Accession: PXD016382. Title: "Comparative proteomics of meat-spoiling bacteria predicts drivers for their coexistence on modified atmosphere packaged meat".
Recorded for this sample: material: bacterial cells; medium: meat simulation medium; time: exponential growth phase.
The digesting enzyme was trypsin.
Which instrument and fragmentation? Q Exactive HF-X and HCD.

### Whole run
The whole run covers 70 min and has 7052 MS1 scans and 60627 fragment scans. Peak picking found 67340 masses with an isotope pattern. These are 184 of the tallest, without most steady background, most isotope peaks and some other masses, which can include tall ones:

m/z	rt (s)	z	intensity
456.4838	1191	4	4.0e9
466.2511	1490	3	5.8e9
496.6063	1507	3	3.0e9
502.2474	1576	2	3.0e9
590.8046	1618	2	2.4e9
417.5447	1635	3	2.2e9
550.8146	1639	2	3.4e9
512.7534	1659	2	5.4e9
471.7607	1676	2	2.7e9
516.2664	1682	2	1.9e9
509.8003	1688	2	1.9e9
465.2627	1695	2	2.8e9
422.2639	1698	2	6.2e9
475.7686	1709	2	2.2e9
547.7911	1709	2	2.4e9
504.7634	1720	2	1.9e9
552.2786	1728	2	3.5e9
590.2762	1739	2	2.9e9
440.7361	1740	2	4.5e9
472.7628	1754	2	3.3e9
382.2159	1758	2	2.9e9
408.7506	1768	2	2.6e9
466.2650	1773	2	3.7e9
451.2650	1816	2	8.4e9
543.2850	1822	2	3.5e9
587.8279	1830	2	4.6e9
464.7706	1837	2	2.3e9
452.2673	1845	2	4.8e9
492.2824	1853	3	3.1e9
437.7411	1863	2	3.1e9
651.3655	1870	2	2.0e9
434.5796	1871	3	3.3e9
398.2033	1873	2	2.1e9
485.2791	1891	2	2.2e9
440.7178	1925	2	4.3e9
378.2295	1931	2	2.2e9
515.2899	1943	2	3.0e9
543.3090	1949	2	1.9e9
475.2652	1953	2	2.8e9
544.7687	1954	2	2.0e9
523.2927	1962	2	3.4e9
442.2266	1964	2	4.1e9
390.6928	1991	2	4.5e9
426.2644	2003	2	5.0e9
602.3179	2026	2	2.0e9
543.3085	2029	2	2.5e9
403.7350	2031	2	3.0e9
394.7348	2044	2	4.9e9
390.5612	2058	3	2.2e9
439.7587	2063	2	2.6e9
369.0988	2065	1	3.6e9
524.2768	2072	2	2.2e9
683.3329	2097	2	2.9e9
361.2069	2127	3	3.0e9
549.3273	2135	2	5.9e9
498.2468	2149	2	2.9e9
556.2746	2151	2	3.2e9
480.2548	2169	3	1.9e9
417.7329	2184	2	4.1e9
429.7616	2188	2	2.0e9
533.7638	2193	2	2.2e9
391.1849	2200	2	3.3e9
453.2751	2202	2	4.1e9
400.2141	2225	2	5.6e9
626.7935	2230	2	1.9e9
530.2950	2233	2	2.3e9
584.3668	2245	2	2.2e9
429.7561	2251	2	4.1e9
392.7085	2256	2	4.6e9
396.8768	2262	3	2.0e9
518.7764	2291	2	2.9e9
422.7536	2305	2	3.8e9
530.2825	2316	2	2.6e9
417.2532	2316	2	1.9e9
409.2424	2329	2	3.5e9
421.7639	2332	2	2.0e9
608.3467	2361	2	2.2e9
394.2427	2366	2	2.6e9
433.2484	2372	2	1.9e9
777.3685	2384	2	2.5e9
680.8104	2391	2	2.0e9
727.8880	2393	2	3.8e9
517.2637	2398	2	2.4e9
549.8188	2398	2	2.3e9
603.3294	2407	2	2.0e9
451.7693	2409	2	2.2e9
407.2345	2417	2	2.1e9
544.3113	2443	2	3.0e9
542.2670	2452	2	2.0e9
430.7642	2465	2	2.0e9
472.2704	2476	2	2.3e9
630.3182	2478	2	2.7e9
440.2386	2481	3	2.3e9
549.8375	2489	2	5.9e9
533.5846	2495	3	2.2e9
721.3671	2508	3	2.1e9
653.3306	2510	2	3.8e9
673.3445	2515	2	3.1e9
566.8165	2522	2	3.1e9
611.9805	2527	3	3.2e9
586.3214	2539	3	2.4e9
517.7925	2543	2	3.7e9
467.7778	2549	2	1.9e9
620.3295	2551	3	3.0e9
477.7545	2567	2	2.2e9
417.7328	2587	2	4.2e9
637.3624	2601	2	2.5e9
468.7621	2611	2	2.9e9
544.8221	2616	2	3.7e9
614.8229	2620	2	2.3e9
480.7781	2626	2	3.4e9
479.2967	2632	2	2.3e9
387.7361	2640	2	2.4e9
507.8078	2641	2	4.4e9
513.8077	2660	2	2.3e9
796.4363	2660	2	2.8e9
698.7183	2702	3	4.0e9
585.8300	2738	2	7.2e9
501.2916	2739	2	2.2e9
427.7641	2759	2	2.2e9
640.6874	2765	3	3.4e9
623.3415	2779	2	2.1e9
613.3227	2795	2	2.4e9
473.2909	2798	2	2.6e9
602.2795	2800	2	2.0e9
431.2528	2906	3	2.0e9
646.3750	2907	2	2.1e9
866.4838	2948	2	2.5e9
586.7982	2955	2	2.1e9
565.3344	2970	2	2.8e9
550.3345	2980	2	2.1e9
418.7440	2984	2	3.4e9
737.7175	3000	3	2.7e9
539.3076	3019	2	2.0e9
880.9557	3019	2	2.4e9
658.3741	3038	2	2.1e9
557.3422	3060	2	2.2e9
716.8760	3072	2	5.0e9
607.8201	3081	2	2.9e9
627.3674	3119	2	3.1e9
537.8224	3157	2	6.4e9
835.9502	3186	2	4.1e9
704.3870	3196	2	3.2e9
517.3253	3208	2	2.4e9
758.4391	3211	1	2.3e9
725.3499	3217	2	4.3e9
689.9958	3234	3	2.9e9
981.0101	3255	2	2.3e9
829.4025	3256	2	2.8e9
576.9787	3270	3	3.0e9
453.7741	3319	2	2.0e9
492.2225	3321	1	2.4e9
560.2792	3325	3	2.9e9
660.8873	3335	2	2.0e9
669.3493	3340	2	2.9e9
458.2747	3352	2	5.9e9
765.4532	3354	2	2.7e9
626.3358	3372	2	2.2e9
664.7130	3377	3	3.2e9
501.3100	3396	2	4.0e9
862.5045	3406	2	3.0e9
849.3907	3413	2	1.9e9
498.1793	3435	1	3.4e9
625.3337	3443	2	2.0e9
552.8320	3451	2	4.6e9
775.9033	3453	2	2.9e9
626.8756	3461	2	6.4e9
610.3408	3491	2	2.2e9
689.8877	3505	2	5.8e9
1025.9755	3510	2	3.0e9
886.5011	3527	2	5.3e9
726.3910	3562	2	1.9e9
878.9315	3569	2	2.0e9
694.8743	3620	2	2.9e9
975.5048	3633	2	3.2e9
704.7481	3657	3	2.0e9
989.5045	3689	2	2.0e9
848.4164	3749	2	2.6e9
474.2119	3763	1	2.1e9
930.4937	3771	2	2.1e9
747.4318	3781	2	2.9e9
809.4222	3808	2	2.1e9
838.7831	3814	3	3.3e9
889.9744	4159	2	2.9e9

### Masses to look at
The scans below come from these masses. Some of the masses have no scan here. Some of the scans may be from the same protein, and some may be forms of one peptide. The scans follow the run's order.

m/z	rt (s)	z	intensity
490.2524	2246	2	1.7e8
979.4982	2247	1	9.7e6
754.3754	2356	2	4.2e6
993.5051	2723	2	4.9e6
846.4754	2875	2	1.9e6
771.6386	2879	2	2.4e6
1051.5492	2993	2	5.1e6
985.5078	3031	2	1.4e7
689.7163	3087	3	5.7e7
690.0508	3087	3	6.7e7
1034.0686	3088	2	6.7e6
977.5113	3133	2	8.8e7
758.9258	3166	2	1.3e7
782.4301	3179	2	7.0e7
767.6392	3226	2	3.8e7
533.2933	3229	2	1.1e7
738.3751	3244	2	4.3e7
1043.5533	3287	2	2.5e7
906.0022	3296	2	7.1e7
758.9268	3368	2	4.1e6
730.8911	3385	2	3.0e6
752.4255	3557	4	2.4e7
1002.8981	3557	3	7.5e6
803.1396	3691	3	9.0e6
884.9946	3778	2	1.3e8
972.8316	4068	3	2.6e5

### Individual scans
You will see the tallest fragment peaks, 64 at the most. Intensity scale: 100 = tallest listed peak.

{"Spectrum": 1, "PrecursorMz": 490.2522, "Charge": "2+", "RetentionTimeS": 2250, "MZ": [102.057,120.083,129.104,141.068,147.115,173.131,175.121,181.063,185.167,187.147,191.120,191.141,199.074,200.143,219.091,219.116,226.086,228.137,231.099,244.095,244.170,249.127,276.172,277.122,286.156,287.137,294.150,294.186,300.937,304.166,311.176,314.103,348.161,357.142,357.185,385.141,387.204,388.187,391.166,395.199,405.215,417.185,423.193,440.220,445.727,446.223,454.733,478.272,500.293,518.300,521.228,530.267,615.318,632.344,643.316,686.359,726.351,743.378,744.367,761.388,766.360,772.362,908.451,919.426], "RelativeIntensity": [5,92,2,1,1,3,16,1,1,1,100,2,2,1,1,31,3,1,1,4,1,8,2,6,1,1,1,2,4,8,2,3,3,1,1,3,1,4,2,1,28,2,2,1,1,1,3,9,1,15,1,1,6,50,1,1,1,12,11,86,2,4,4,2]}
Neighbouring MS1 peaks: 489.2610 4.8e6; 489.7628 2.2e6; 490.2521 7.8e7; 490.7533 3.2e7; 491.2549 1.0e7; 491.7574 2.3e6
Rank 1: AFENLTER 0.99
Matched peaks: 191.120 = a2, 120.083 = F immonium, 761.388 = y6, 632.344 = y5, 219.116 = b2, 405.215 = y3, 175.121 = y1, 518.300 = y4, 743.378 = y6-H2O, 744.367 = y6-NH3, 304.166 = y2, 249.127 = internal-FE-CO, 277.122 = internal-FE, 615.318 = y5-NH3, 102.057 = E immonium, 244.095 = internal-EN, 388.187 = y3-NH3, 908.451 = y7, 348.161 = b3, 226.086 = internal-EN-H2O, 454.733 = y7(2+), 391.166 = internal-FEN, 231.099 = internal-TE, 200.143 = internal-NL-CO, 445.727 = y7-H2O(2+), 228.137 = internal-NL, 287.137 = y2-NH3, 446.223 = y7-NH3(2+), 387.204 = y3-H2O, 286.156 = y2-H2O, 500.293 = y4-H2O

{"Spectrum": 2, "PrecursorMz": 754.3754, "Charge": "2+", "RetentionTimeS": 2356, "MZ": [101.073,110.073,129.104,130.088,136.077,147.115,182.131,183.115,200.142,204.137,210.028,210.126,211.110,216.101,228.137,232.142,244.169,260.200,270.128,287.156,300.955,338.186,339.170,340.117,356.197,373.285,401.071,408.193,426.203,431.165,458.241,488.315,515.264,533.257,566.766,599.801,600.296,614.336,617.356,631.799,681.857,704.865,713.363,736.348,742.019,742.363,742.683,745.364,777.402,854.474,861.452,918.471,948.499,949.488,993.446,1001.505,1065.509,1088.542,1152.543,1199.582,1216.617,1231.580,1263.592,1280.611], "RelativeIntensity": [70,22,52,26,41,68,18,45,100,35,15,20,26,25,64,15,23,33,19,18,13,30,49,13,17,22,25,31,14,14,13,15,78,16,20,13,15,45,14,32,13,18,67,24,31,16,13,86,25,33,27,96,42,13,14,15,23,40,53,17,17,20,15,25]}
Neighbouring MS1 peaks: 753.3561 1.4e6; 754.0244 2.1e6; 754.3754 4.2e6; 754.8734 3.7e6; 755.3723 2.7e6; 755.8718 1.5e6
Rank 1: QVQSM[Oxidation]GPM[Oxidation]EDLLK 0.90
Matched peaks: 200.142 = a2, 918.471 = y8, 745.364 = precursor-H2O(2+), 101.073 = a1, 147.115 = y1, 228.137 = b2, 1152.543 = y10, 129.104 = y1-H2O, 339.170 = b3-NH3, 1088.542 = y10-CH4SO, 260.200 = y2, 854.474 = y8-CH4SO, 631.799 = y11-H2O(2+), 338.186 = b3-H2O, 861.452 = y7, 130.088 = y1-NH3, 211.110 = b2-NH3, 216.101 = internal-QS, 1280.611 = y11, 1065.509 = y9, 373.285 = y3, 210.126 = b2-H2O, 356.197 = b3, 533.257 = y9(2+), 1001.505 = y9-CH4SO, 488.315 = y4, 431.165 = internal-GPM[Oxidation]E, 426.203 = b4-NH3, 617.356 = y5

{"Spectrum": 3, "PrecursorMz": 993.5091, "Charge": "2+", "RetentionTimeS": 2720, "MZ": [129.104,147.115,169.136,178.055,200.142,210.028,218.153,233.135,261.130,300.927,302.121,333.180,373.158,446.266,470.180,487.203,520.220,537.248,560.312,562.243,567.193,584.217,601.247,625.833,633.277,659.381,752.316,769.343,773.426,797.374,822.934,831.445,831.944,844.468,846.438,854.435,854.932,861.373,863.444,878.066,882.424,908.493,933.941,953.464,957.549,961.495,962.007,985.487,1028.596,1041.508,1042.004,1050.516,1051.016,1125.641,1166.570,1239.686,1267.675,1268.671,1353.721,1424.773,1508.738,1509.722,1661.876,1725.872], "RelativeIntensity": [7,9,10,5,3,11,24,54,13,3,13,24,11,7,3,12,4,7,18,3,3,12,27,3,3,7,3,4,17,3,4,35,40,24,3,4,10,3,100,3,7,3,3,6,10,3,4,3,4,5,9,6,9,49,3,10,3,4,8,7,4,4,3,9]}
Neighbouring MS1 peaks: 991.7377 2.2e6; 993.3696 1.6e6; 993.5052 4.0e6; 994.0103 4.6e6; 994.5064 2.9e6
Rank 1: M[Oxidation]IPGM[Oxidation]ANNPALANVNIDAK 0.99
Matched peaks: 863.444 = y17(2+), 233.135 = a2, 1125.641 = y11, 831.944 = y17-CH4SO(2+) 13C, 831.445 = y17-CH4SO(2+), 601.247 = internal-PGM[Oxidation]ANN, 844.468 = y8, 218.153 = y2, 333.180 = y3, 560.312 = y5, 773.426 = y7, 302.121 = internal-PGM[Oxidation], 261.130 = b2, 487.203 = internal-PGM[Oxidation]AN, 373.158 = internal-PGM[Oxidation]A, 957.549 = y9, 1239.686 = y12, 854.932 = y17-NH3(2+), 147.115 = y1, 1725.872 = y17, 1353.721 = y13, 446.266 = y4, 129.104 = y1-H2O, 659.381 = y6, 1424.773 = y14, 854.435 = y17-H2O(2+), 562.243 = b5, 797.374 = b8-CH4SO, 861.373 = b8, 1661.876 = y17-CH4SO, 200.142 = y2-H2O, 633.277 = b6

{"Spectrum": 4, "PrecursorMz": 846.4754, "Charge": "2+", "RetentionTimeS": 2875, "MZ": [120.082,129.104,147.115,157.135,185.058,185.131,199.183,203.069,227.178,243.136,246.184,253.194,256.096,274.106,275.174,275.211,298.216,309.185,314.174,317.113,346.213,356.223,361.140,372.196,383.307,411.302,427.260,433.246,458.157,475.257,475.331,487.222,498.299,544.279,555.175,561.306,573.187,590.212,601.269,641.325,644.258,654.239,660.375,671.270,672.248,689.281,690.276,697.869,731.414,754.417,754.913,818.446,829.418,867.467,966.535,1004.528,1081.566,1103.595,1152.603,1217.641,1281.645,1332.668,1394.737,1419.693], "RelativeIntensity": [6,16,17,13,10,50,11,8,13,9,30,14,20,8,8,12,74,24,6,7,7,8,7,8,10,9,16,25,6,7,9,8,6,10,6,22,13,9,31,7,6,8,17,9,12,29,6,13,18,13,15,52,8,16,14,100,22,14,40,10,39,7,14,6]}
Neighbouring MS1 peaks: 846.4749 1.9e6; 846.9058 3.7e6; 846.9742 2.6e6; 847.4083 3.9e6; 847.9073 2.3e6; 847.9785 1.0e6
Rank 1: LALLEADVNYDTVKK 0.99
Matched peaks: 298.216 = b3, 185.131 = b2, 1152.603 = y10, 1281.645 = y11, 1081.566 = y9, 147.115 = y1, 129.104 = y1-H2O, 867.467 = y7, 427.260 = internal-ALLE, 754.913 = y13(2+) 13C, 1394.737 = y12, 966.535 = y8, 157.135 = a2, 754.417 = y13(2+), 697.869 = y12(2+), 275.211 = y2, 383.307 = a4, 411.302 = b4, 475.331 = y4, 356.223 = internal-LLE, 641.325 = y11(2+), 475.257 = y8-NH3(2+), 314.174 = internal-LEA
Likely co-fragmented peptide: DSASDNVWSAVQSAQK [z=2] - 203.069 = b2, 274.106 = b3, 275.174 = y2, 346.213 = y3, 361.140 = b4, 433.246 = y4, 561.306 = y5, 590.212 = b6, 660.375 = y6, 689.281 = b7, 731.414 = y7, 818.446 = y8, 1004.528 = y9, 1103.595 = y10, 1217.641 = y11, 1332.668 = y12

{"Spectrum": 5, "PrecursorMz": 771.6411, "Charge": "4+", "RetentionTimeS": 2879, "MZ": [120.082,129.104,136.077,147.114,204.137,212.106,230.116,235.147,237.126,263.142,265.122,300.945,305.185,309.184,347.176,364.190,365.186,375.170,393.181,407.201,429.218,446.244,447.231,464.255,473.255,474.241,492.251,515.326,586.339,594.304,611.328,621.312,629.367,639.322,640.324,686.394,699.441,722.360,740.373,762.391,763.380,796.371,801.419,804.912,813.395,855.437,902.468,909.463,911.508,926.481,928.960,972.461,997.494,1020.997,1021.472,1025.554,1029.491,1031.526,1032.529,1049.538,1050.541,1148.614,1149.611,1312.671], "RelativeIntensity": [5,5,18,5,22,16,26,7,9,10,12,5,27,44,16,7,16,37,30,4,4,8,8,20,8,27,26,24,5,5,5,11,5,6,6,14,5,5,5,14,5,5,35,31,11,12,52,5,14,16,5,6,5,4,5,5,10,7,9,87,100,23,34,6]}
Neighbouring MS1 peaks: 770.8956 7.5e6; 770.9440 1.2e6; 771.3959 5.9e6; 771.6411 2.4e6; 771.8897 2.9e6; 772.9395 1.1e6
Rank 1: QFSHLEAIVNSM[Oxidation]TPAEREDPDLINPSR as its M+1 isotope 0.90
Matched peaks: 804.912 = y14(2+), 926.481 = b8, 911.508 = y8, 855.437 = y15(2+), 813.395 = b7, 1029.491 = y18(2+), 237.126 = y4(2+), 473.255 = y4, 972.461 = y17(2+), 997.494 = y18-CH4SO(2+), 796.371 = b7-NH3, 928.960 = y16(2+), 586.339 = y5, 909.463 = b8-NH3, 120.082 = F immonium, 1025.554 = b9, 407.201 = b7(2+), 1020.997 = y18-NH3(2+)

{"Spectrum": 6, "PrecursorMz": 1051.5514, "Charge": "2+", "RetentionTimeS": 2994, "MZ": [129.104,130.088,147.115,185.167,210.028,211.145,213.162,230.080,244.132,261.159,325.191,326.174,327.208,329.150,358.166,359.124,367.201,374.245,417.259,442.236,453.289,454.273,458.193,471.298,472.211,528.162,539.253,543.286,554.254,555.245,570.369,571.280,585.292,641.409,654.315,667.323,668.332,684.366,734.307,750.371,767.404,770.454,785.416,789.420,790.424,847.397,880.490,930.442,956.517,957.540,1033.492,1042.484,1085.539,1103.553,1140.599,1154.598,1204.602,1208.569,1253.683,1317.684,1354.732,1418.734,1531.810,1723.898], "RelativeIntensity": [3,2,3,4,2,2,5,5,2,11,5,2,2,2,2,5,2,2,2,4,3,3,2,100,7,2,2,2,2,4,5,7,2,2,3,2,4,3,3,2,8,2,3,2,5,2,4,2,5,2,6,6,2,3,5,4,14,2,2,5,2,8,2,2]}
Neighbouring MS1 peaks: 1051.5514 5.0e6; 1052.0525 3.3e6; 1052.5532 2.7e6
Rank 1: IVNDELTITM[Oxidation]GEEAVPLNK 0.99
Matched peaks: 471.298 = y4, 1204.602 = y11, 261.159 = y2, 767.404 = b7-H2O, 1418.734 = y13, 571.280 = b5, 472.211 = internal-NDEL, 956.517 = y9, 359.124 = internal-NDE, 213.162 = b2, 230.080 = internal-ND, 325.191 = internal-PLN, 570.369 = y5, 1140.599 = y11-CH4SO, 1317.684 = y12, 185.167 = a2, 442.236 = b4, 880.490 = b8-H2O, 684.366 = b6, 785.416 = b7, 147.115 = y1, 453.289 = y4-H2O, 454.273 = y4-NH3, 1103.553 = y10, 129.104 = y1-H2O, 327.208 = b3, 458.193 = internal-VNDE, 641.409 = y6, 1531.810 = y14, 1354.732 = y13-CH4SO, 554.254 = b5-NH3, 358.166 = internal-DEL, 1085.539 = y10-H2O, 374.245 = y3, 543.286 = a5, 211.145 = internal-PL, 244.132 = y2-NH3, 1253.683 = y12-CH4SO, 329.150 = internal-VND, 130.088 = y1-NH3, 770.454 = y7

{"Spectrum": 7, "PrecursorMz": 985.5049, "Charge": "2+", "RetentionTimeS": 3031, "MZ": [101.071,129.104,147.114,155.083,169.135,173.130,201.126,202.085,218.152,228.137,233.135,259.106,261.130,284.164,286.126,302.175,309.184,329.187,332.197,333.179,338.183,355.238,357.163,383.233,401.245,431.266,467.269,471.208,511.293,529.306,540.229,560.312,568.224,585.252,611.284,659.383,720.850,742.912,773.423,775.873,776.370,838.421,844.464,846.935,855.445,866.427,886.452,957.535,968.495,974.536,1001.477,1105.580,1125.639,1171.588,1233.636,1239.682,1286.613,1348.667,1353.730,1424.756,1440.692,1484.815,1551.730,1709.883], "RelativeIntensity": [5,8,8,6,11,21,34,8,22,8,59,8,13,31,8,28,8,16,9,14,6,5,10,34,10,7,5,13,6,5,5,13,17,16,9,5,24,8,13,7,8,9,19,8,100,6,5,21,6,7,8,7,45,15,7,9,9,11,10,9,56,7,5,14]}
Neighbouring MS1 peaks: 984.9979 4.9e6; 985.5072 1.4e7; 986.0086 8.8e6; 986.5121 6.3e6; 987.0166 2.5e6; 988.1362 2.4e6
Relative to scan 3, this peptide measures about 16.01 Da lighter. The peaks in common include scan 3's y5, y6, y7, y8, y11, y12, y13 and y14. Shifted by that mass, divided by the ion's charge: scan 3's y17 to 1709.883, y17(2+) to 855.445.
Rank 1: M[Oxidation]IPGMANNPALANVNIDAK 0.99
Matched peaks: 855.445 = y17(2+), 233.135 = a2, 1125.639 = y11, 201.126 = y2-NH3, 218.152 = y2, 844.464 = y8, 585.252 = internal-PGMANN, 333.179 = y3, 1709.883 = y17, 261.130 = b2, 560.312 = y5, 773.423 = y7, 471.208 = internal-PGMAN, 1353.730 = y13, 357.163 = internal-PGMA, 1424.756 = y14, 1239.682 = y12, 286.126 = internal-PGM, 228.137 = internal-NI, 147.114 = y1, 129.104 = y1-H2O, 846.935 = y17-NH3(2+), 155.083 = internal-PG, 659.383 = y6, 467.269 = internal-PALAN
Likely co-fragmented peptide: NSGYTVDGAMSQQTVVNAK [z=2] - 202.085 = b2, 259.106 = b3, 332.197 = y3, 431.266 = y4, 974.536 = y9, 1105.580 = y10, 1233.636 = y12, 1348.667 = y13

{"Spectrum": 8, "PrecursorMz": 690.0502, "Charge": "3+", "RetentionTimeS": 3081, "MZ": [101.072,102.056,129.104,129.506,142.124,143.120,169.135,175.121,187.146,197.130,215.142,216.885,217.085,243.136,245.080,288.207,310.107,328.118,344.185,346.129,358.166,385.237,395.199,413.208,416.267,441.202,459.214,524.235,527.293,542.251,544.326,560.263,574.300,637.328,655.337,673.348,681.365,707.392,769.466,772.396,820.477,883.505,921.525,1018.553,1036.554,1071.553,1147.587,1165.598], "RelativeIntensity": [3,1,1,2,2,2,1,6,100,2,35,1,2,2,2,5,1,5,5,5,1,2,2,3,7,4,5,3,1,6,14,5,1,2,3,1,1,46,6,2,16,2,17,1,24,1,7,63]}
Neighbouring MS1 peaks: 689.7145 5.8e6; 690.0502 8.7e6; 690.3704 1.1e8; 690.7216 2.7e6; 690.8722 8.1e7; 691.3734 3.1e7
Rank 1: EKASGADILEGLNPAQQVVK as its M+1 isotope 0.55
Matched peaks: 769.466 = y7, 101.072 = Q immonium, 883.505 = y8, 385.237 = y7(2+), 772.396 = b8, 1071.553 = b11, 102.056 = a1, 129.104 = y1-H2O

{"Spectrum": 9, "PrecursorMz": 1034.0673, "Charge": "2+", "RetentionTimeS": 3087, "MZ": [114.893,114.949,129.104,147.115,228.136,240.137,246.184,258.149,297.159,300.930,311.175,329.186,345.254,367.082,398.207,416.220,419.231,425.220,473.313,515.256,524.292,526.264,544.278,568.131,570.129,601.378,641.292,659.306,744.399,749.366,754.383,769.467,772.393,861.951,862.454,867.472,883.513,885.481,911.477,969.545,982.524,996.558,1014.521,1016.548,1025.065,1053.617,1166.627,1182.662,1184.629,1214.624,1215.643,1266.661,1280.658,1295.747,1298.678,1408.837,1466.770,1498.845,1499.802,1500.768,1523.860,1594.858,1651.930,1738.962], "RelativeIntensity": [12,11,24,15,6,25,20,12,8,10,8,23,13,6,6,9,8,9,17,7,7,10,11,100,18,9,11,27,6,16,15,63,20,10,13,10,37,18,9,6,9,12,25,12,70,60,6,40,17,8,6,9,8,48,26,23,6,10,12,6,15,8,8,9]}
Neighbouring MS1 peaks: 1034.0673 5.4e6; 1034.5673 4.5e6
Rank 1: EKASGADILEGLNPAQQVVK 0.99
Matched peaks: 1025.065 = precursor-H2O(2+), 769.467 = y7, 1053.617 = y10, 1295.747 = y12, 1182.662 = y11, 883.513 = y8, 659.306 = b7, 1298.678 = b13, 1014.521 = b10, 240.137 = b2-H2O, 129.104 = y1-H2O, 329.186 = b3, 1408.837 = y13, 772.393 = b8, 246.184 = y2, 885.481 = b9, 473.313 = y4, 1184.629 = b12, 754.383 = b8-H2O, 147.115 = y1, 1523.860 = y14, 862.454 = b17(2+) 13C, 345.254 = y3, 258.149 = b2, 544.278 = b6, 641.292 = b7-H2O, 526.264 = b6-H2O, 867.472 = b9-H2O, 861.951 = b17(2+), 601.378 = y5, 1738.962 = y17, 425.220 = internal-PAQQ, 416.220 = b4, 911.477 = b18(2+), 311.175 = b3-H2O, 1651.930 = y16, 1280.658 = b13-H2O, 297.159 = internal-PAQ, 524.292 = internal-PAQQV, 1166.627 = b12-H2O, 744.399 = a8, 228.136 = internal-LN, 969.545 = y19(2+), 398.207 = b4-H2O, 1466.770 = b15

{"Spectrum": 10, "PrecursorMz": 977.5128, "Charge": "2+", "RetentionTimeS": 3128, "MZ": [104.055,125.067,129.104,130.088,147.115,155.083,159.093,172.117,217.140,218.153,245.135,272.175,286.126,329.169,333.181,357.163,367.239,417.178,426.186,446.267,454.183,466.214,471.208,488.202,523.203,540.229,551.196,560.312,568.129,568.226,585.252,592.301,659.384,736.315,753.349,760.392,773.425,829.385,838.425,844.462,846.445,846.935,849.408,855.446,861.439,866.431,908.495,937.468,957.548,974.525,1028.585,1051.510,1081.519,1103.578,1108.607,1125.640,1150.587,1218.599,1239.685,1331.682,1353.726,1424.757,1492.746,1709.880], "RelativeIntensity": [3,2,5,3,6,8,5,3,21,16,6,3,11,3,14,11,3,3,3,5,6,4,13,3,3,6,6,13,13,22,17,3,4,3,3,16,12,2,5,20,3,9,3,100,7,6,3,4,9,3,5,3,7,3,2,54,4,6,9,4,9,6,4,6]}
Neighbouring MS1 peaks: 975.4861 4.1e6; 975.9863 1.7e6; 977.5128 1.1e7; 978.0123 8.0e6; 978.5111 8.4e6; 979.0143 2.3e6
Relative to scan 7, this peptide measures about 15.98 Da lighter. Shared peaks include scan 7's y7, y8, y11, y12, y13, y14, y17 and y17(2+).
Rank 1: MIPGMANNPALANVNIDAK 0.99
Matched peaks: 855.446 = y17(2+), 1125.640 = y11, 217.140 = a2, 844.462 = y8, 585.252 = internal-PGMANN, 218.153 = y2, 333.181 = y3, 471.208 = internal-PGMAN, 560.312 = y5, 773.425 = y7, 357.163 = internal-PGMA, 286.126 = internal-PGM, 1239.685 = y12, 957.548 = y9, 1353.726 = y13, 846.935 = y17-NH3(2+), 155.083 = internal-PG, 1424.757 = y14, 245.135 = b2, 147.115 = y1, 1709.880 = y17, 129.104 = y1-H2O, 446.267 = y4, 1028.585 = y10, 659.384 = y6, 846.445 = y17-H2O(2+), 130.088 = y1-NH3, 104.055 = M immonium, 829.385 = b8, 1108.607 = y11-NH3

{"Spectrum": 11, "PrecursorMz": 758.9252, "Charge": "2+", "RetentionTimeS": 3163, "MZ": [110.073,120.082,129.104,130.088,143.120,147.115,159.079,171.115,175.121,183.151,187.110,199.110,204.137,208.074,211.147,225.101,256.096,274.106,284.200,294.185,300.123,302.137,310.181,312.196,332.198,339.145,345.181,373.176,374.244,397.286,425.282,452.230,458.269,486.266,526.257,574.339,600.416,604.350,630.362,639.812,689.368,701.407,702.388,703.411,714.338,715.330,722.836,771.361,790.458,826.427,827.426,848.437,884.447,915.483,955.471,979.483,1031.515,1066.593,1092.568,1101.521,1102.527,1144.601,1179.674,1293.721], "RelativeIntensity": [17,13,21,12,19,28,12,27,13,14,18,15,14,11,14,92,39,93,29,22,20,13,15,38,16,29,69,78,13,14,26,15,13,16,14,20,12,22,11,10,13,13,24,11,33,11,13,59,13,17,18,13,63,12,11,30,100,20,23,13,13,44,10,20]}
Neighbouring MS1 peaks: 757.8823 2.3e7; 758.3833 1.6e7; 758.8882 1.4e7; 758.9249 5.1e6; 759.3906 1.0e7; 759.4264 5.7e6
Rank 1: IPTIIMM[Oxidation]AGLQGAGK 0.95
Matched peaks: 312.196 = b3, 979.483 = y10, 284.200 = a3, 147.115 = y1, 425.282 = b4, 702.388 = y14(2+), 1092.568 = y11, 294.185 = b3-H2O, 129.104 = y1-H2O, 187.110 = y2-NH3, 332.198 = y4, 211.147 = b2, 397.286 = a4, 204.137 = y2, 183.151 = a2, 848.437 = y9, 701.407 = y8, 915.483 = y10-CH4SO, 130.088 = y1-NH3, 630.362 = y7

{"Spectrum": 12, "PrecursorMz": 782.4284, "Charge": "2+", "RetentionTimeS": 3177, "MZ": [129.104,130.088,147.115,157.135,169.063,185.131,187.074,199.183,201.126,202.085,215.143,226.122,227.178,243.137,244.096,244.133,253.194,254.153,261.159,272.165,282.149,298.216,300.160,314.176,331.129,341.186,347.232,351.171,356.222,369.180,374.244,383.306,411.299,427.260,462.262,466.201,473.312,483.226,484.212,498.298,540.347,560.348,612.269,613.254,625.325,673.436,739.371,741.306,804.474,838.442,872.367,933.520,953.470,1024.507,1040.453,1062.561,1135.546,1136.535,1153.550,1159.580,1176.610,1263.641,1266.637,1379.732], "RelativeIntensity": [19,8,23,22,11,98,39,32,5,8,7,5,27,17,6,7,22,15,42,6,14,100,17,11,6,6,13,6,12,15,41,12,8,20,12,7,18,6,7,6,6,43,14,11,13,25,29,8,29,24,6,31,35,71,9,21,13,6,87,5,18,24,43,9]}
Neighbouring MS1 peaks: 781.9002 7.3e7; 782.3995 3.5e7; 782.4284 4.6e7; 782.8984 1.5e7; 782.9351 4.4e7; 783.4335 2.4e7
Relative to scan 4, this peptide measures about 128.09 Da lighter. The peaks in common include scan 4's b2, b3, b4 and y1. Moved by the same mass: scan 4's y4 to 347.232 (y3 here), y7 to 739.371 (y6 here), y8 to 838.442 (y7 here), y9 to 953.470 (y8 here), y10 to 1024.507 (y9 here).
Rank 1: LALLEADVNYDTVK 0.99
Matched peaks: 298.216 = b3, 185.131 = b2, 1153.550 = y10, 1024.507 = y9, 1266.637 = y11, 953.470 = y8, 199.183 = internal-LL-CO, 739.371 = y6, 227.178 = internal-LL, 838.442 = y7, 147.115 = y1, 157.135 = a2, 427.260 = internal-ALLE, 129.104 = y1-H2O, 243.137 = internal-LE, 347.232 = y3, 625.325 = y5, 1135.546 = y10-H2O, 383.306 = a4, 462.262 = y4, 356.222 = internal-LLE, 314.176 = internal-LEA, 1379.732 = y12, 411.299 = b4, 130.088 = y1-NH3, 215.143 = internal-LE-CO, 1136.535 = y10-NH3, 540.347 = b5, 201.126 = internal-TV
Likely co-fragmented peptide: EGLSNEEMLSVLNK [z=2] - 187.074 = b2, 261.159 = y2, 300.160 = b3, 374.244 = y3, 473.312 = y4, 560.348 = y5, 673.436 = y6, 804.474 = y7, 933.520 = y8, 1062.561 = y9, 1176.610 = y10, 1263.641 = y11

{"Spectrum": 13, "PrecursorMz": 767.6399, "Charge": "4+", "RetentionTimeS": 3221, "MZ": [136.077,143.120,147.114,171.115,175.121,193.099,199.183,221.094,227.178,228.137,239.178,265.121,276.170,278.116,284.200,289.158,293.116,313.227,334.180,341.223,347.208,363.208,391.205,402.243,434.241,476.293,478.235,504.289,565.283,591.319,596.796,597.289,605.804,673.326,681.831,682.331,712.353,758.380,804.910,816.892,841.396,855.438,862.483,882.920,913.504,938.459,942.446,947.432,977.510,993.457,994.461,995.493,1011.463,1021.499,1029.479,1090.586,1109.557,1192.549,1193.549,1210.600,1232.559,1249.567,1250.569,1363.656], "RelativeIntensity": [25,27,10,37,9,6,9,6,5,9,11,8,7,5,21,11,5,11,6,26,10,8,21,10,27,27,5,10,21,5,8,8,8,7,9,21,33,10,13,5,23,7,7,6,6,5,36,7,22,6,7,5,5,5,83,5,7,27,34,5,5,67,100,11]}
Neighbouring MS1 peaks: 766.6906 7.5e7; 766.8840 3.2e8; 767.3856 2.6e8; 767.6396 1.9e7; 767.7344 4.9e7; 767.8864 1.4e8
Rank 1: no peptide assigned

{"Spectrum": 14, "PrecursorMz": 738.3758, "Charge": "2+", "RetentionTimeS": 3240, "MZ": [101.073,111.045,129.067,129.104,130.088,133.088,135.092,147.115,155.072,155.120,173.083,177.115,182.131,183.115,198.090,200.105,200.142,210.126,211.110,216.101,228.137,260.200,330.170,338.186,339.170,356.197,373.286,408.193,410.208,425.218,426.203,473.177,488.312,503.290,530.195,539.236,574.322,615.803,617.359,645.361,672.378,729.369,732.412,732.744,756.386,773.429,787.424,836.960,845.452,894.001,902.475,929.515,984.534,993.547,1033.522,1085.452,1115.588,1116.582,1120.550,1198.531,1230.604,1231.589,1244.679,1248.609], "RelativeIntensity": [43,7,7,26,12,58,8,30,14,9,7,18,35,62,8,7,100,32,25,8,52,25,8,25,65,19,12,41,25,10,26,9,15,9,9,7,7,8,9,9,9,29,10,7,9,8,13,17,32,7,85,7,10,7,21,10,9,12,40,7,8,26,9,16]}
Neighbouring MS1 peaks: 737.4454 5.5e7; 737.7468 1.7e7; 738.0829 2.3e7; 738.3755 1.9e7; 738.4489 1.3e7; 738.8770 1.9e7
Against scan 2, this peptide measures about 32.00 Da lighter. Recurring here: scan 2's b2, b3, y1, y2, y3, y4 and y5. Shifted by that mass: that scan's y9 to 1033.522, y10 to 1120.550, y11 to 1248.609.
Rank 1: QVQSMGPMEDLLK 0.99
Matched peaks: 200.142 = a2, 902.475 = y8, 339.170 = b3-NH3, 228.137 = b2, 101.073 = a1, 1120.550 = y10, 210.126 = b2-H2O, 845.452 = y7, 147.115 = y1, 729.369 = precursor-H2O(2+), 129.104 = y1-H2O, 426.203 = b4-NH3, 1231.589 = y11-NH3, 211.110 = b2-NH3, 338.186 = b3-H2O, 260.200 = y2, 1033.522 = y9, 356.197 = b3, 1248.609 = y11, 488.312 = y4, 130.088 = y1-NH3, 373.286 = y3, 425.218 = b4-H2O, 1085.452 = b10-H2O, 473.177 = internal-PMED, 617.359 = y5, 198.090 = internal-QS-H2O, 615.803 = y11-H2O(2+), 1230.604 = y11-H2O, 216.101 = internal-QS, 1198.531 = b11-H2O
Likely co-fragmented peptide: QVQAIVTEVKDQVQAAGGEIK [z=3] - 503.290 = y5, 645.361 = y7, 773.429 = y8, 1115.588 = y11

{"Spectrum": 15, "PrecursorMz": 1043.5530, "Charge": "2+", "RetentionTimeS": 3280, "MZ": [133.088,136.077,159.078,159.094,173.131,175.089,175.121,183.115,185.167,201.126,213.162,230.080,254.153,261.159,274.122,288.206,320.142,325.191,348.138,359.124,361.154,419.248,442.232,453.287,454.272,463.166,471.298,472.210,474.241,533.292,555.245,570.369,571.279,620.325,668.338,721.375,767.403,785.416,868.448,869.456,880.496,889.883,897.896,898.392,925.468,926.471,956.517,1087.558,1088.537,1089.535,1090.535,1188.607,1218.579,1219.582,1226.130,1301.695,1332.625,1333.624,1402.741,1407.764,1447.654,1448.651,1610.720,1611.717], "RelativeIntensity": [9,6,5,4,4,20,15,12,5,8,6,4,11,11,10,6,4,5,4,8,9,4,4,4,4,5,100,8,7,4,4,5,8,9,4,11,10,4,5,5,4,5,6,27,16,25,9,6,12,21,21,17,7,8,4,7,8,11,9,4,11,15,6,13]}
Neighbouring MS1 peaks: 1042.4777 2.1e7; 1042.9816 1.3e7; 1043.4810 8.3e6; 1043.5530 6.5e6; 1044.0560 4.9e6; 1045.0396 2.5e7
Against scan 6, this peptide measures about 16.00 Da lighter. Shared peaks include that scan's b2, b4, b5, b7, y2, y4, y5 and y9. Shifted by that mass: that scan's y10 to 1087.558, y11 to 1188.607, y12 to 1301.695, y13 to 1402.741.
Rank 1: IVNDELTITMGEEAVPLNK 0.99
Matched peaks: 471.298 = y4, 1188.607 = y11, 261.159 = y2, 767.403 = b7-H2O, 956.517 = y9, 1402.741 = y13, 571.279 = b5, 472.210 = internal-NDEL, 359.124 = internal-NDE, 1301.695 = y12, 1087.558 = y10, 213.162 = b2, 185.167 = a2, 570.369 = y5, 325.191 = internal-PLN, 785.416 = b7, 442.232 = b4, 454.272 = y4-NH3, 880.496 = b8-H2O, 453.287 = y4-H2O

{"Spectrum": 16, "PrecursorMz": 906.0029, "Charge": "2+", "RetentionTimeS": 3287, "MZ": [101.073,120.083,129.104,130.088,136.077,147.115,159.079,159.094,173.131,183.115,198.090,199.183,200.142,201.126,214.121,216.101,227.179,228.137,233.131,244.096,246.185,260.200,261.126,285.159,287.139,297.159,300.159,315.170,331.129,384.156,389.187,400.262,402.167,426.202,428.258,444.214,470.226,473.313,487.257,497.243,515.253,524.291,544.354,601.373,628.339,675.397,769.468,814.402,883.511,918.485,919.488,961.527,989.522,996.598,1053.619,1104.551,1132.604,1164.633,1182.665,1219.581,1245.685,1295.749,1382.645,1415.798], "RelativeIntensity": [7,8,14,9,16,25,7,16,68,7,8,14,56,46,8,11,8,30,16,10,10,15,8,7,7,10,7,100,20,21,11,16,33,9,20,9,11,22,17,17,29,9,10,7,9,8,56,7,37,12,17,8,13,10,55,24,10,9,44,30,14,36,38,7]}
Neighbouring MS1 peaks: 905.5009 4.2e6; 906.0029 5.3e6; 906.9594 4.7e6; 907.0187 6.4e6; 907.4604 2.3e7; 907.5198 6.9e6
Rank 1: ASGADILEGLNPAQQVVK as its M+1 isotope 0.99
Matched peaks: 769.468 = y7, 1053.619 = y10, 1182.665 = y11, 883.511 = y8, 1295.749 = y12, 402.167 = b5, 515.253 = b6, 147.115 = y1, 473.313 = y4, 384.156 = b5-H2O, 331.129 = internal-SGAD, 487.257 = a6, 497.243 = b6-H2O, 129.104 = y1-H2O, 216.101 = b3, 244.096 = internal-GAD, 246.185 = y2, 297.159 = internal-PAQ, 996.598 = y9, 628.339 = b7, 130.088 = y1-NH3, 524.291 = internal-PAQQV, 198.090 = b3-H2O, 285.159 = internal-GLN, 101.073 = Q immonium, 601.373 = y5, 287.139 = b4, 159.079 = b2, 300.159 = internal-ADI, 814.402 = b9

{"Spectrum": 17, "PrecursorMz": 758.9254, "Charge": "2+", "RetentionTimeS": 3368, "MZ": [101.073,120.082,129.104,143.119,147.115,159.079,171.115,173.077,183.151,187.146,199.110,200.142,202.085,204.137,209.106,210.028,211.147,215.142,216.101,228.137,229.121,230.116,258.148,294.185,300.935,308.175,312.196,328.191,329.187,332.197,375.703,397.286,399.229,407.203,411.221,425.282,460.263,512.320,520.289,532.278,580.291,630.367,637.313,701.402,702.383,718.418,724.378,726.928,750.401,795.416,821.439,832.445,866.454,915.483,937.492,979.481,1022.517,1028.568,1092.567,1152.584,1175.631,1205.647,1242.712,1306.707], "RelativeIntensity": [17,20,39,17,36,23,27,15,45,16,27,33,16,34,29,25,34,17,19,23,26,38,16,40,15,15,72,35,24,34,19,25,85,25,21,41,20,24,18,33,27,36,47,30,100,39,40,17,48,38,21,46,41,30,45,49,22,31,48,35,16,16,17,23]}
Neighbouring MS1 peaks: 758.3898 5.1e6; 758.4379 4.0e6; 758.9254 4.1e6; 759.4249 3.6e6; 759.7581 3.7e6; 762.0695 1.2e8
Same precursor as scan 11, but 3 min later. A modification may sit on another residue here, which would move the fragments between the two sites. The peaks in common include that scan's y1, y2, y4, y7, y8, y10, y11 and y14(2+).
Rank 1: IPTIIM[Oxidation]MAGLQGAGK 0.98
Matched peaks: 702.383 = y14(2+), 312.196 = b3, 979.481 = y10, 1092.567 = y11, 832.445 = y9, 183.151 = a2, 425.282 = b4, 294.185 = b3-H2O, 129.104 = y1-H2O, 630.367 = y7, 147.115 = y1, 332.197 = y4, 204.137 = y2, 211.147 = b2, 1028.568 = y11-CH4SO, 915.483 = y10-CH4SO, 701.402 = y8, 397.286 = a4, 1306.707 = y13, 726.928 = precursor-CH4SO(2+), 101.073 = Q immonium, 1205.647 = y12, 258.148 = y3-NH3
Likely co-fragmented peptide: AHASNVGIASNVSQAAAGFLMEK [z=3] - 209.106 = b2, 407.203 = y3, 520.289 = y4, 580.291 = b6, 637.313 = b7, 724.378 = y6, 750.401 = b8, 795.416 = y7, 821.439 = b9, 866.454 = y8, 937.492 = y9, 1022.517 = b11, 1152.584 = y11

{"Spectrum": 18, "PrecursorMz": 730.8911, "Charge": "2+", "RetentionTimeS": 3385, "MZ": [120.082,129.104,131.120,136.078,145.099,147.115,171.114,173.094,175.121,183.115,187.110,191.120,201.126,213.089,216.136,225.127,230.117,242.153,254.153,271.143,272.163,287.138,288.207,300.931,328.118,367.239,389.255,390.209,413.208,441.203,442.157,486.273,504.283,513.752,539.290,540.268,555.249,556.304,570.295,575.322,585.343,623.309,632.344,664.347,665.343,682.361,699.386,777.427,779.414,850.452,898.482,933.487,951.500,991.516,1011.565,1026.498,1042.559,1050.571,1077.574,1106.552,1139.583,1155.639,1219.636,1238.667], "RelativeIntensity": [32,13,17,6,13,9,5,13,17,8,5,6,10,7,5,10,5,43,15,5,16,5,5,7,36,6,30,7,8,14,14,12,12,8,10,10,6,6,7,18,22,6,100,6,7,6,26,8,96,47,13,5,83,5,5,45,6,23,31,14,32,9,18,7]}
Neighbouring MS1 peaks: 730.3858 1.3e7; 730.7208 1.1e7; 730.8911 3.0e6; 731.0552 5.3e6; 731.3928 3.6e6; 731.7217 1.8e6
Rank 1: LQIDDVLM[Oxidation]QELK 0.90
Matched peaks: 242.153 = b2, 1219.636 = y10, 1106.552 = y9, 129.104 = y1-H2O, 225.127 = b2-NH3, 1155.639 = y10-CH4SO, 147.115 = y1, 777.427 = y6, 665.343 = y11-H2O(2+), 664.347 = y5, 1042.559 = y9-CH4SO, 991.516 = y8

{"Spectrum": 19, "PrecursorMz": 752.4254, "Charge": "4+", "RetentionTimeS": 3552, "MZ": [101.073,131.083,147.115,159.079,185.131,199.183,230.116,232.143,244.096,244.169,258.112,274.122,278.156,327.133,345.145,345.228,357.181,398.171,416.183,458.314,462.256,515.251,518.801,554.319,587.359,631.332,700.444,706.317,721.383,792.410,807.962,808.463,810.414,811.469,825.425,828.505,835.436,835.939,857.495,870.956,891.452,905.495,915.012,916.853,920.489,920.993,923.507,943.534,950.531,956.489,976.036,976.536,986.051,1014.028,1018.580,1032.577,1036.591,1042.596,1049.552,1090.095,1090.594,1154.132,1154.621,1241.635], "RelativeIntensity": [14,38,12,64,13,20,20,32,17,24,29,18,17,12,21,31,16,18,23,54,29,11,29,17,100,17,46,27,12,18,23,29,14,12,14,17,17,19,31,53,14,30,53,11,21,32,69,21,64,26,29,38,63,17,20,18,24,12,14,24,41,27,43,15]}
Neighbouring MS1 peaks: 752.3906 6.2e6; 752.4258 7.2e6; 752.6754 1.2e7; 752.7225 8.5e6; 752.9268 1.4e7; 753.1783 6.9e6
Rank 1: EENARPLLIAADVYRPAAIDQLEILGR 0.99
Matched peaks: 587.359 = y5, 923.507 = b8, 950.531 = y17(2+), 986.051 = y18(2+), 458.314 = y4, 915.012 = y16(2+), 700.444 = y6, 1090.594 = b10-NH3, 976.536 = b18(2+) 13C, 232.143 = y2, 857.495 = y15(2+), 345.228 = y3, 905.495 = b8-H2O, 518.801 = b9(2+), 462.256 = b8(2+), 976.036 = b18(2+), 808.463 = y14(2+) 13C, 258.112 = internal-AAD, 1154.132 = b21(2+), 1090.095 = b20(2+), 1036.591 = b9, 807.962 = y14(2+), 943.534 = y8, 345.145 = a3, 1018.580 = b9-H2O, 1032.577 = b19(2+), 792.410 = b7-H2O, 244.096 = internal-EN, 828.505 = y7, 554.319 = b10(2+), 357.181 = internal-IDQ, 101.073 = Q immonium, 810.414 = b7, 185.131 = internal-IA, 1042.596 = y19(2+)

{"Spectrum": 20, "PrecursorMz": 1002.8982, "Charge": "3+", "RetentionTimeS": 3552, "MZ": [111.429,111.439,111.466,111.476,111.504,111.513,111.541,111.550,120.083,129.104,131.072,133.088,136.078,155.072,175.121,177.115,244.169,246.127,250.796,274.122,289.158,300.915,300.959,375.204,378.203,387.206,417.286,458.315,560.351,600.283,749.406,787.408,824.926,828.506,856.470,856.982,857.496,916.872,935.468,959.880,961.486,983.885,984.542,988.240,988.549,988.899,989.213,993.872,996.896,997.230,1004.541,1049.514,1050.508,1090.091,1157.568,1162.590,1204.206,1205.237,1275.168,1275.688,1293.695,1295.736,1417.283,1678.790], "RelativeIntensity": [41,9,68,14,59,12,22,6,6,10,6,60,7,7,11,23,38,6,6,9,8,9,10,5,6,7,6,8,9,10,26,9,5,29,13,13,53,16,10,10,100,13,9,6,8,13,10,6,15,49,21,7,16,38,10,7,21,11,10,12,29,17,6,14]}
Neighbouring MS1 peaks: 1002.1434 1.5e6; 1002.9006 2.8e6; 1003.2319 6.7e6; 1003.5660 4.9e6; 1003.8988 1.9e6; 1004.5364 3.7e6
The same neutral mass as scan 19, at another charge and at about the same time. The peaks in common include that scan's b20(2+), y4, y7 and y15(2+).
Rank 1: EENARPLLIAADVYRPAAIDQLEILGR 0.60
Matched peaks: 857.496 = y15(2+), 997.230 = precursor-H2O(3+) 13C, 1090.091 = b20(2+), 828.506 = y7, 1293.695 = b12, 1204.206 = y22(2+), 1295.736 = y12, 916.872 = y25(3+), 996.896 = precursor-H2O(3+), 856.470 = b15(2+), 1275.688 = b12-H2O, 175.121 = y1, 959.880 = y26(3+), 600.283 = b5, 458.315 = y4, 136.078 = Y immonium

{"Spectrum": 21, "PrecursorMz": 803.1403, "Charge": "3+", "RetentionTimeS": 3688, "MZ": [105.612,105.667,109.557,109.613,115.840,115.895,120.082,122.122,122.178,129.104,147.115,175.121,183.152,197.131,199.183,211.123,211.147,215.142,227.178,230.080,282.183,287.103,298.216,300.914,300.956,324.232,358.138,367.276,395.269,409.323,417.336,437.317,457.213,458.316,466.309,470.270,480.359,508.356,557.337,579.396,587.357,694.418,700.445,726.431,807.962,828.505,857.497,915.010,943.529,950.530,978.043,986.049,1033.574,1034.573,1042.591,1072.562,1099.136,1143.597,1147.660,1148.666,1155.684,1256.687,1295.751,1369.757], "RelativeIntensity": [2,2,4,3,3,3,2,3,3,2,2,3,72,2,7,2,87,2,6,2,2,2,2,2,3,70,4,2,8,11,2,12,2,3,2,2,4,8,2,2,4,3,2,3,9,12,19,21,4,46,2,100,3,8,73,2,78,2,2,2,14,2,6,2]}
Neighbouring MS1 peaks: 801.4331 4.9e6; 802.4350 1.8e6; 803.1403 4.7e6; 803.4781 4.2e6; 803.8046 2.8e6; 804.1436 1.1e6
Compared with scan 19, this peptide measures about 599.27 Da lighter. Shared peaks include that scan's y7, y8, y14(2+), y15(2+), y16(2+), y17(2+), y18(2+) and y19(2+). Shifted by that mass: scan 19's b7 to 211.147 (b2 here), b8 to 324.232 (b3 here), b9 to 437.317 (b4 here).
Rank 1: PLLIAADVYRPAAIDQLEILGR 0.99
Matched peaks: 986.049 = y18(2+), 211.147 = b2, 1099.136 = y20(2+), 1042.591 = y19(2+), 183.152 = a2, 324.232 = b3, 950.530 = y17(2+), 915.010 = y16(2+), 857.497 = y15(2+), 1155.684 = y21(2+), 828.505 = y7, 437.317 = b4, 409.323 = a4, 807.962 = y14(2+), 508.356 = b5, 199.183 = internal-LL-CO, 1295.751 = y12, 227.178 = internal-LL, 943.529 = y8, 480.359 = a5, 587.357 = y5, 458.316 = y4, 726.431 = y13(2+), 175.121 = y1, 694.418 = b7, 579.396 = b6, 700.445 = y6, 470.270 = internal-IDQL, 298.216 = internal-LIA

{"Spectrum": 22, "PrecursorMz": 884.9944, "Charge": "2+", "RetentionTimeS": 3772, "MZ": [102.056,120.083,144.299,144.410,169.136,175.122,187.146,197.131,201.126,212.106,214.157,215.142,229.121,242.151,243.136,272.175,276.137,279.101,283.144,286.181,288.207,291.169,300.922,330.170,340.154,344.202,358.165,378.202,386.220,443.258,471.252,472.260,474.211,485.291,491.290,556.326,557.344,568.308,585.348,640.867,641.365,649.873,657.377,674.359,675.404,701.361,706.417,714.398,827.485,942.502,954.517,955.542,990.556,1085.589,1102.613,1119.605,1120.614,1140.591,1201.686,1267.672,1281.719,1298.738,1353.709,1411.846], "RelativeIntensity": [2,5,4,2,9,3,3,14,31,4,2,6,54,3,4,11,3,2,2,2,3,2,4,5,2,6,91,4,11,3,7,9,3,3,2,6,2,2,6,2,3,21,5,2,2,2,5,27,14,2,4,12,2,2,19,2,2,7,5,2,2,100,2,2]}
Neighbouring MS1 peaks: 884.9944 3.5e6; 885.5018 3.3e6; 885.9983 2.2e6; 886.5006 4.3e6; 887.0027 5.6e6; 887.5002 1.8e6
Rank 1: DLEIPVFQLGTAVNPR 0.99
Matched peaks: 1298.738 = y12, 358.165 = b3, 229.121 = b2, 201.126 = a2, 714.398 = y7, 649.873 = y12(2+), 1102.613 = y10, 827.485 = y8, 197.131 = internal-PV, 955.542 = y9, 272.175 = y2, 386.220 = y3, 472.260 = internal-PVFQ, 169.136 = internal-PV-CO, 471.252 = b4, 585.348 = internal-PVFQL, 556.326 = y5, 344.202 = internal-PVF, 215.142 = internal-LE-CO, 120.083 = F immonium, 1201.686 = y11, 706.417 = y13(2+), 657.377 = y6, 330.170 = a3, 212.106 = internal-NP, 243.136 = internal-LE, 485.291 = y4, 443.258 = a4, 641.365 = y12-NH3(2+), 276.137 = internal-FQ, 175.122 = y1, 340.154 = b3-H2O, 568.308 = b5, 1281.719 = y12-NH3, 942.502 = b8, 102.056 = E immonium, 1085.589 = y10-NH3, 1267.672 = b12-NH3, 640.867 = y12-H2O(2+)
Likely co-fragmented peptide: QLTIQGSFINPNAFEDSLALLSSGK [z=3] - 242.151 = b2, 291.169 = y3, 378.202 = y4, 491.290 = y5, 990.556 = y10, 1119.605 = y11

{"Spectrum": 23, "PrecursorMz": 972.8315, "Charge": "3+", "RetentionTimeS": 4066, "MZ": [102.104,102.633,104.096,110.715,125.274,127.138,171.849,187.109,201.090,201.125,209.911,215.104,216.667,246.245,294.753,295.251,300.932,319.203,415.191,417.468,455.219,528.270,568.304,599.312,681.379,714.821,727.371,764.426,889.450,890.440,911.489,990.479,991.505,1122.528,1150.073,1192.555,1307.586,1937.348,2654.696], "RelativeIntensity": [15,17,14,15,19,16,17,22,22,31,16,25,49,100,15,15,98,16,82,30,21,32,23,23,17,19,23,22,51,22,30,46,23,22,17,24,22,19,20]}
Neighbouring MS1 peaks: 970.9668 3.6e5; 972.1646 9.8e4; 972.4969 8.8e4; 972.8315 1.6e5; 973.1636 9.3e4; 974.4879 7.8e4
Rank 1: DVAEIAQPDEILLTVDAMTGQNAAETAK as its M+2 isotope 0.90
Matched peaks: 415.191 = b4, 889.450 = y9, 990.479 = y10, 528.270 = b5, 201.125 = y2-NH3, 215.104 = b2, 1192.555 = y12, 568.304 = internal-PDEIL, 599.312 = b6, 727.371 = b7, 187.109 = a2, 1307.586 = y13, 455.219 = internal-PDEI, 1150.073 = y22-NH3(2+), 319.203 = y3

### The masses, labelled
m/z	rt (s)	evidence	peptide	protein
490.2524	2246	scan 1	AFENLTER	ffh
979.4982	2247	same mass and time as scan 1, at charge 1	AFENLTER	ffh
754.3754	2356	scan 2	QVQSM[Oxidation]GPM[Oxidation]EDLLK	ffh
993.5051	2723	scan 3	M[Oxidation]IPGM[Oxidation]ANNPALANVNIDAK	ffh
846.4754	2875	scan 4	LALLEADVNYDTVKK	ffh
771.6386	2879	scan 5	QFSHLEAIVNSM[Oxidation]TPAEREDPDLINPSR as its M+1 isotope	ffh
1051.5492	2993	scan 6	IVNDELTITM[Oxidation]GEEAVPLNK	ffh
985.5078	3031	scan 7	M[Oxidation]IPGMANNPALANVNIDAK	ffh
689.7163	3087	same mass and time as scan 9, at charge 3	EKASGADILEGLNPAQQVVK	ffh
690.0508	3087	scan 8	EKASGADILEGLNPAQQVVK as its M+1 isotope (uncertain)	ffh, if the peptide is right
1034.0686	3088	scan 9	EKASGADILEGLNPAQQVVK	ffh
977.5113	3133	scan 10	MIPGMANNPALANVNIDAK	ffh
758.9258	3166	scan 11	IPTIIMM[Oxidation]AGLQGAGK	ffh
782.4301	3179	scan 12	LALLEADVNYDTVK	ffh
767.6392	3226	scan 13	unlabelled	-
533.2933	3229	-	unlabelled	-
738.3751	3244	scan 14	QVQSMGPMEDLLK	ffh
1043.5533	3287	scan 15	IVNDELTITMGEEAVPLNK	ffh
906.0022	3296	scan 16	ASGADILEGLNPAQQVVK as its M+1 isotope	ffh
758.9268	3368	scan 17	IPTIIM[Oxidation]MAGLQGAGK	ffh
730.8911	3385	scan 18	LQIDDVLM[Oxidation]QELK	ffh
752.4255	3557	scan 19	EENARPLLIAADVYRPAAIDQLEILGR	ffh
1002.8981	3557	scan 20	EENARPLLIAADVYRPAAIDQLEILGR (uncertain)	ffh, if the peptide is right
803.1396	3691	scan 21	PLLIAADVYRPAAIDQLEILGR	ffh
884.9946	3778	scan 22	DLEIPVFQLGTAVNPR	ffh
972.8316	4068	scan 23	DVAEIAQPDEILLTVDAMTGQNAAETAK as its M+2 isotope	ffh

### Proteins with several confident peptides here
- Scans 1, 2, 3, 4, 5, 6, 7, 9, 10, 11, 12, 14, 15, 16, 17, 18, 19, 21, 22 and 23: 15 peptides of Signal recognition particle protein (ffh, A0AB35FXU4). These scans cover residues 2-9, 37-51, 58-96, 100-114, 128-170, 196-235 and 340-398 of its 488 residues. Scans 8 and 20 may belong here too.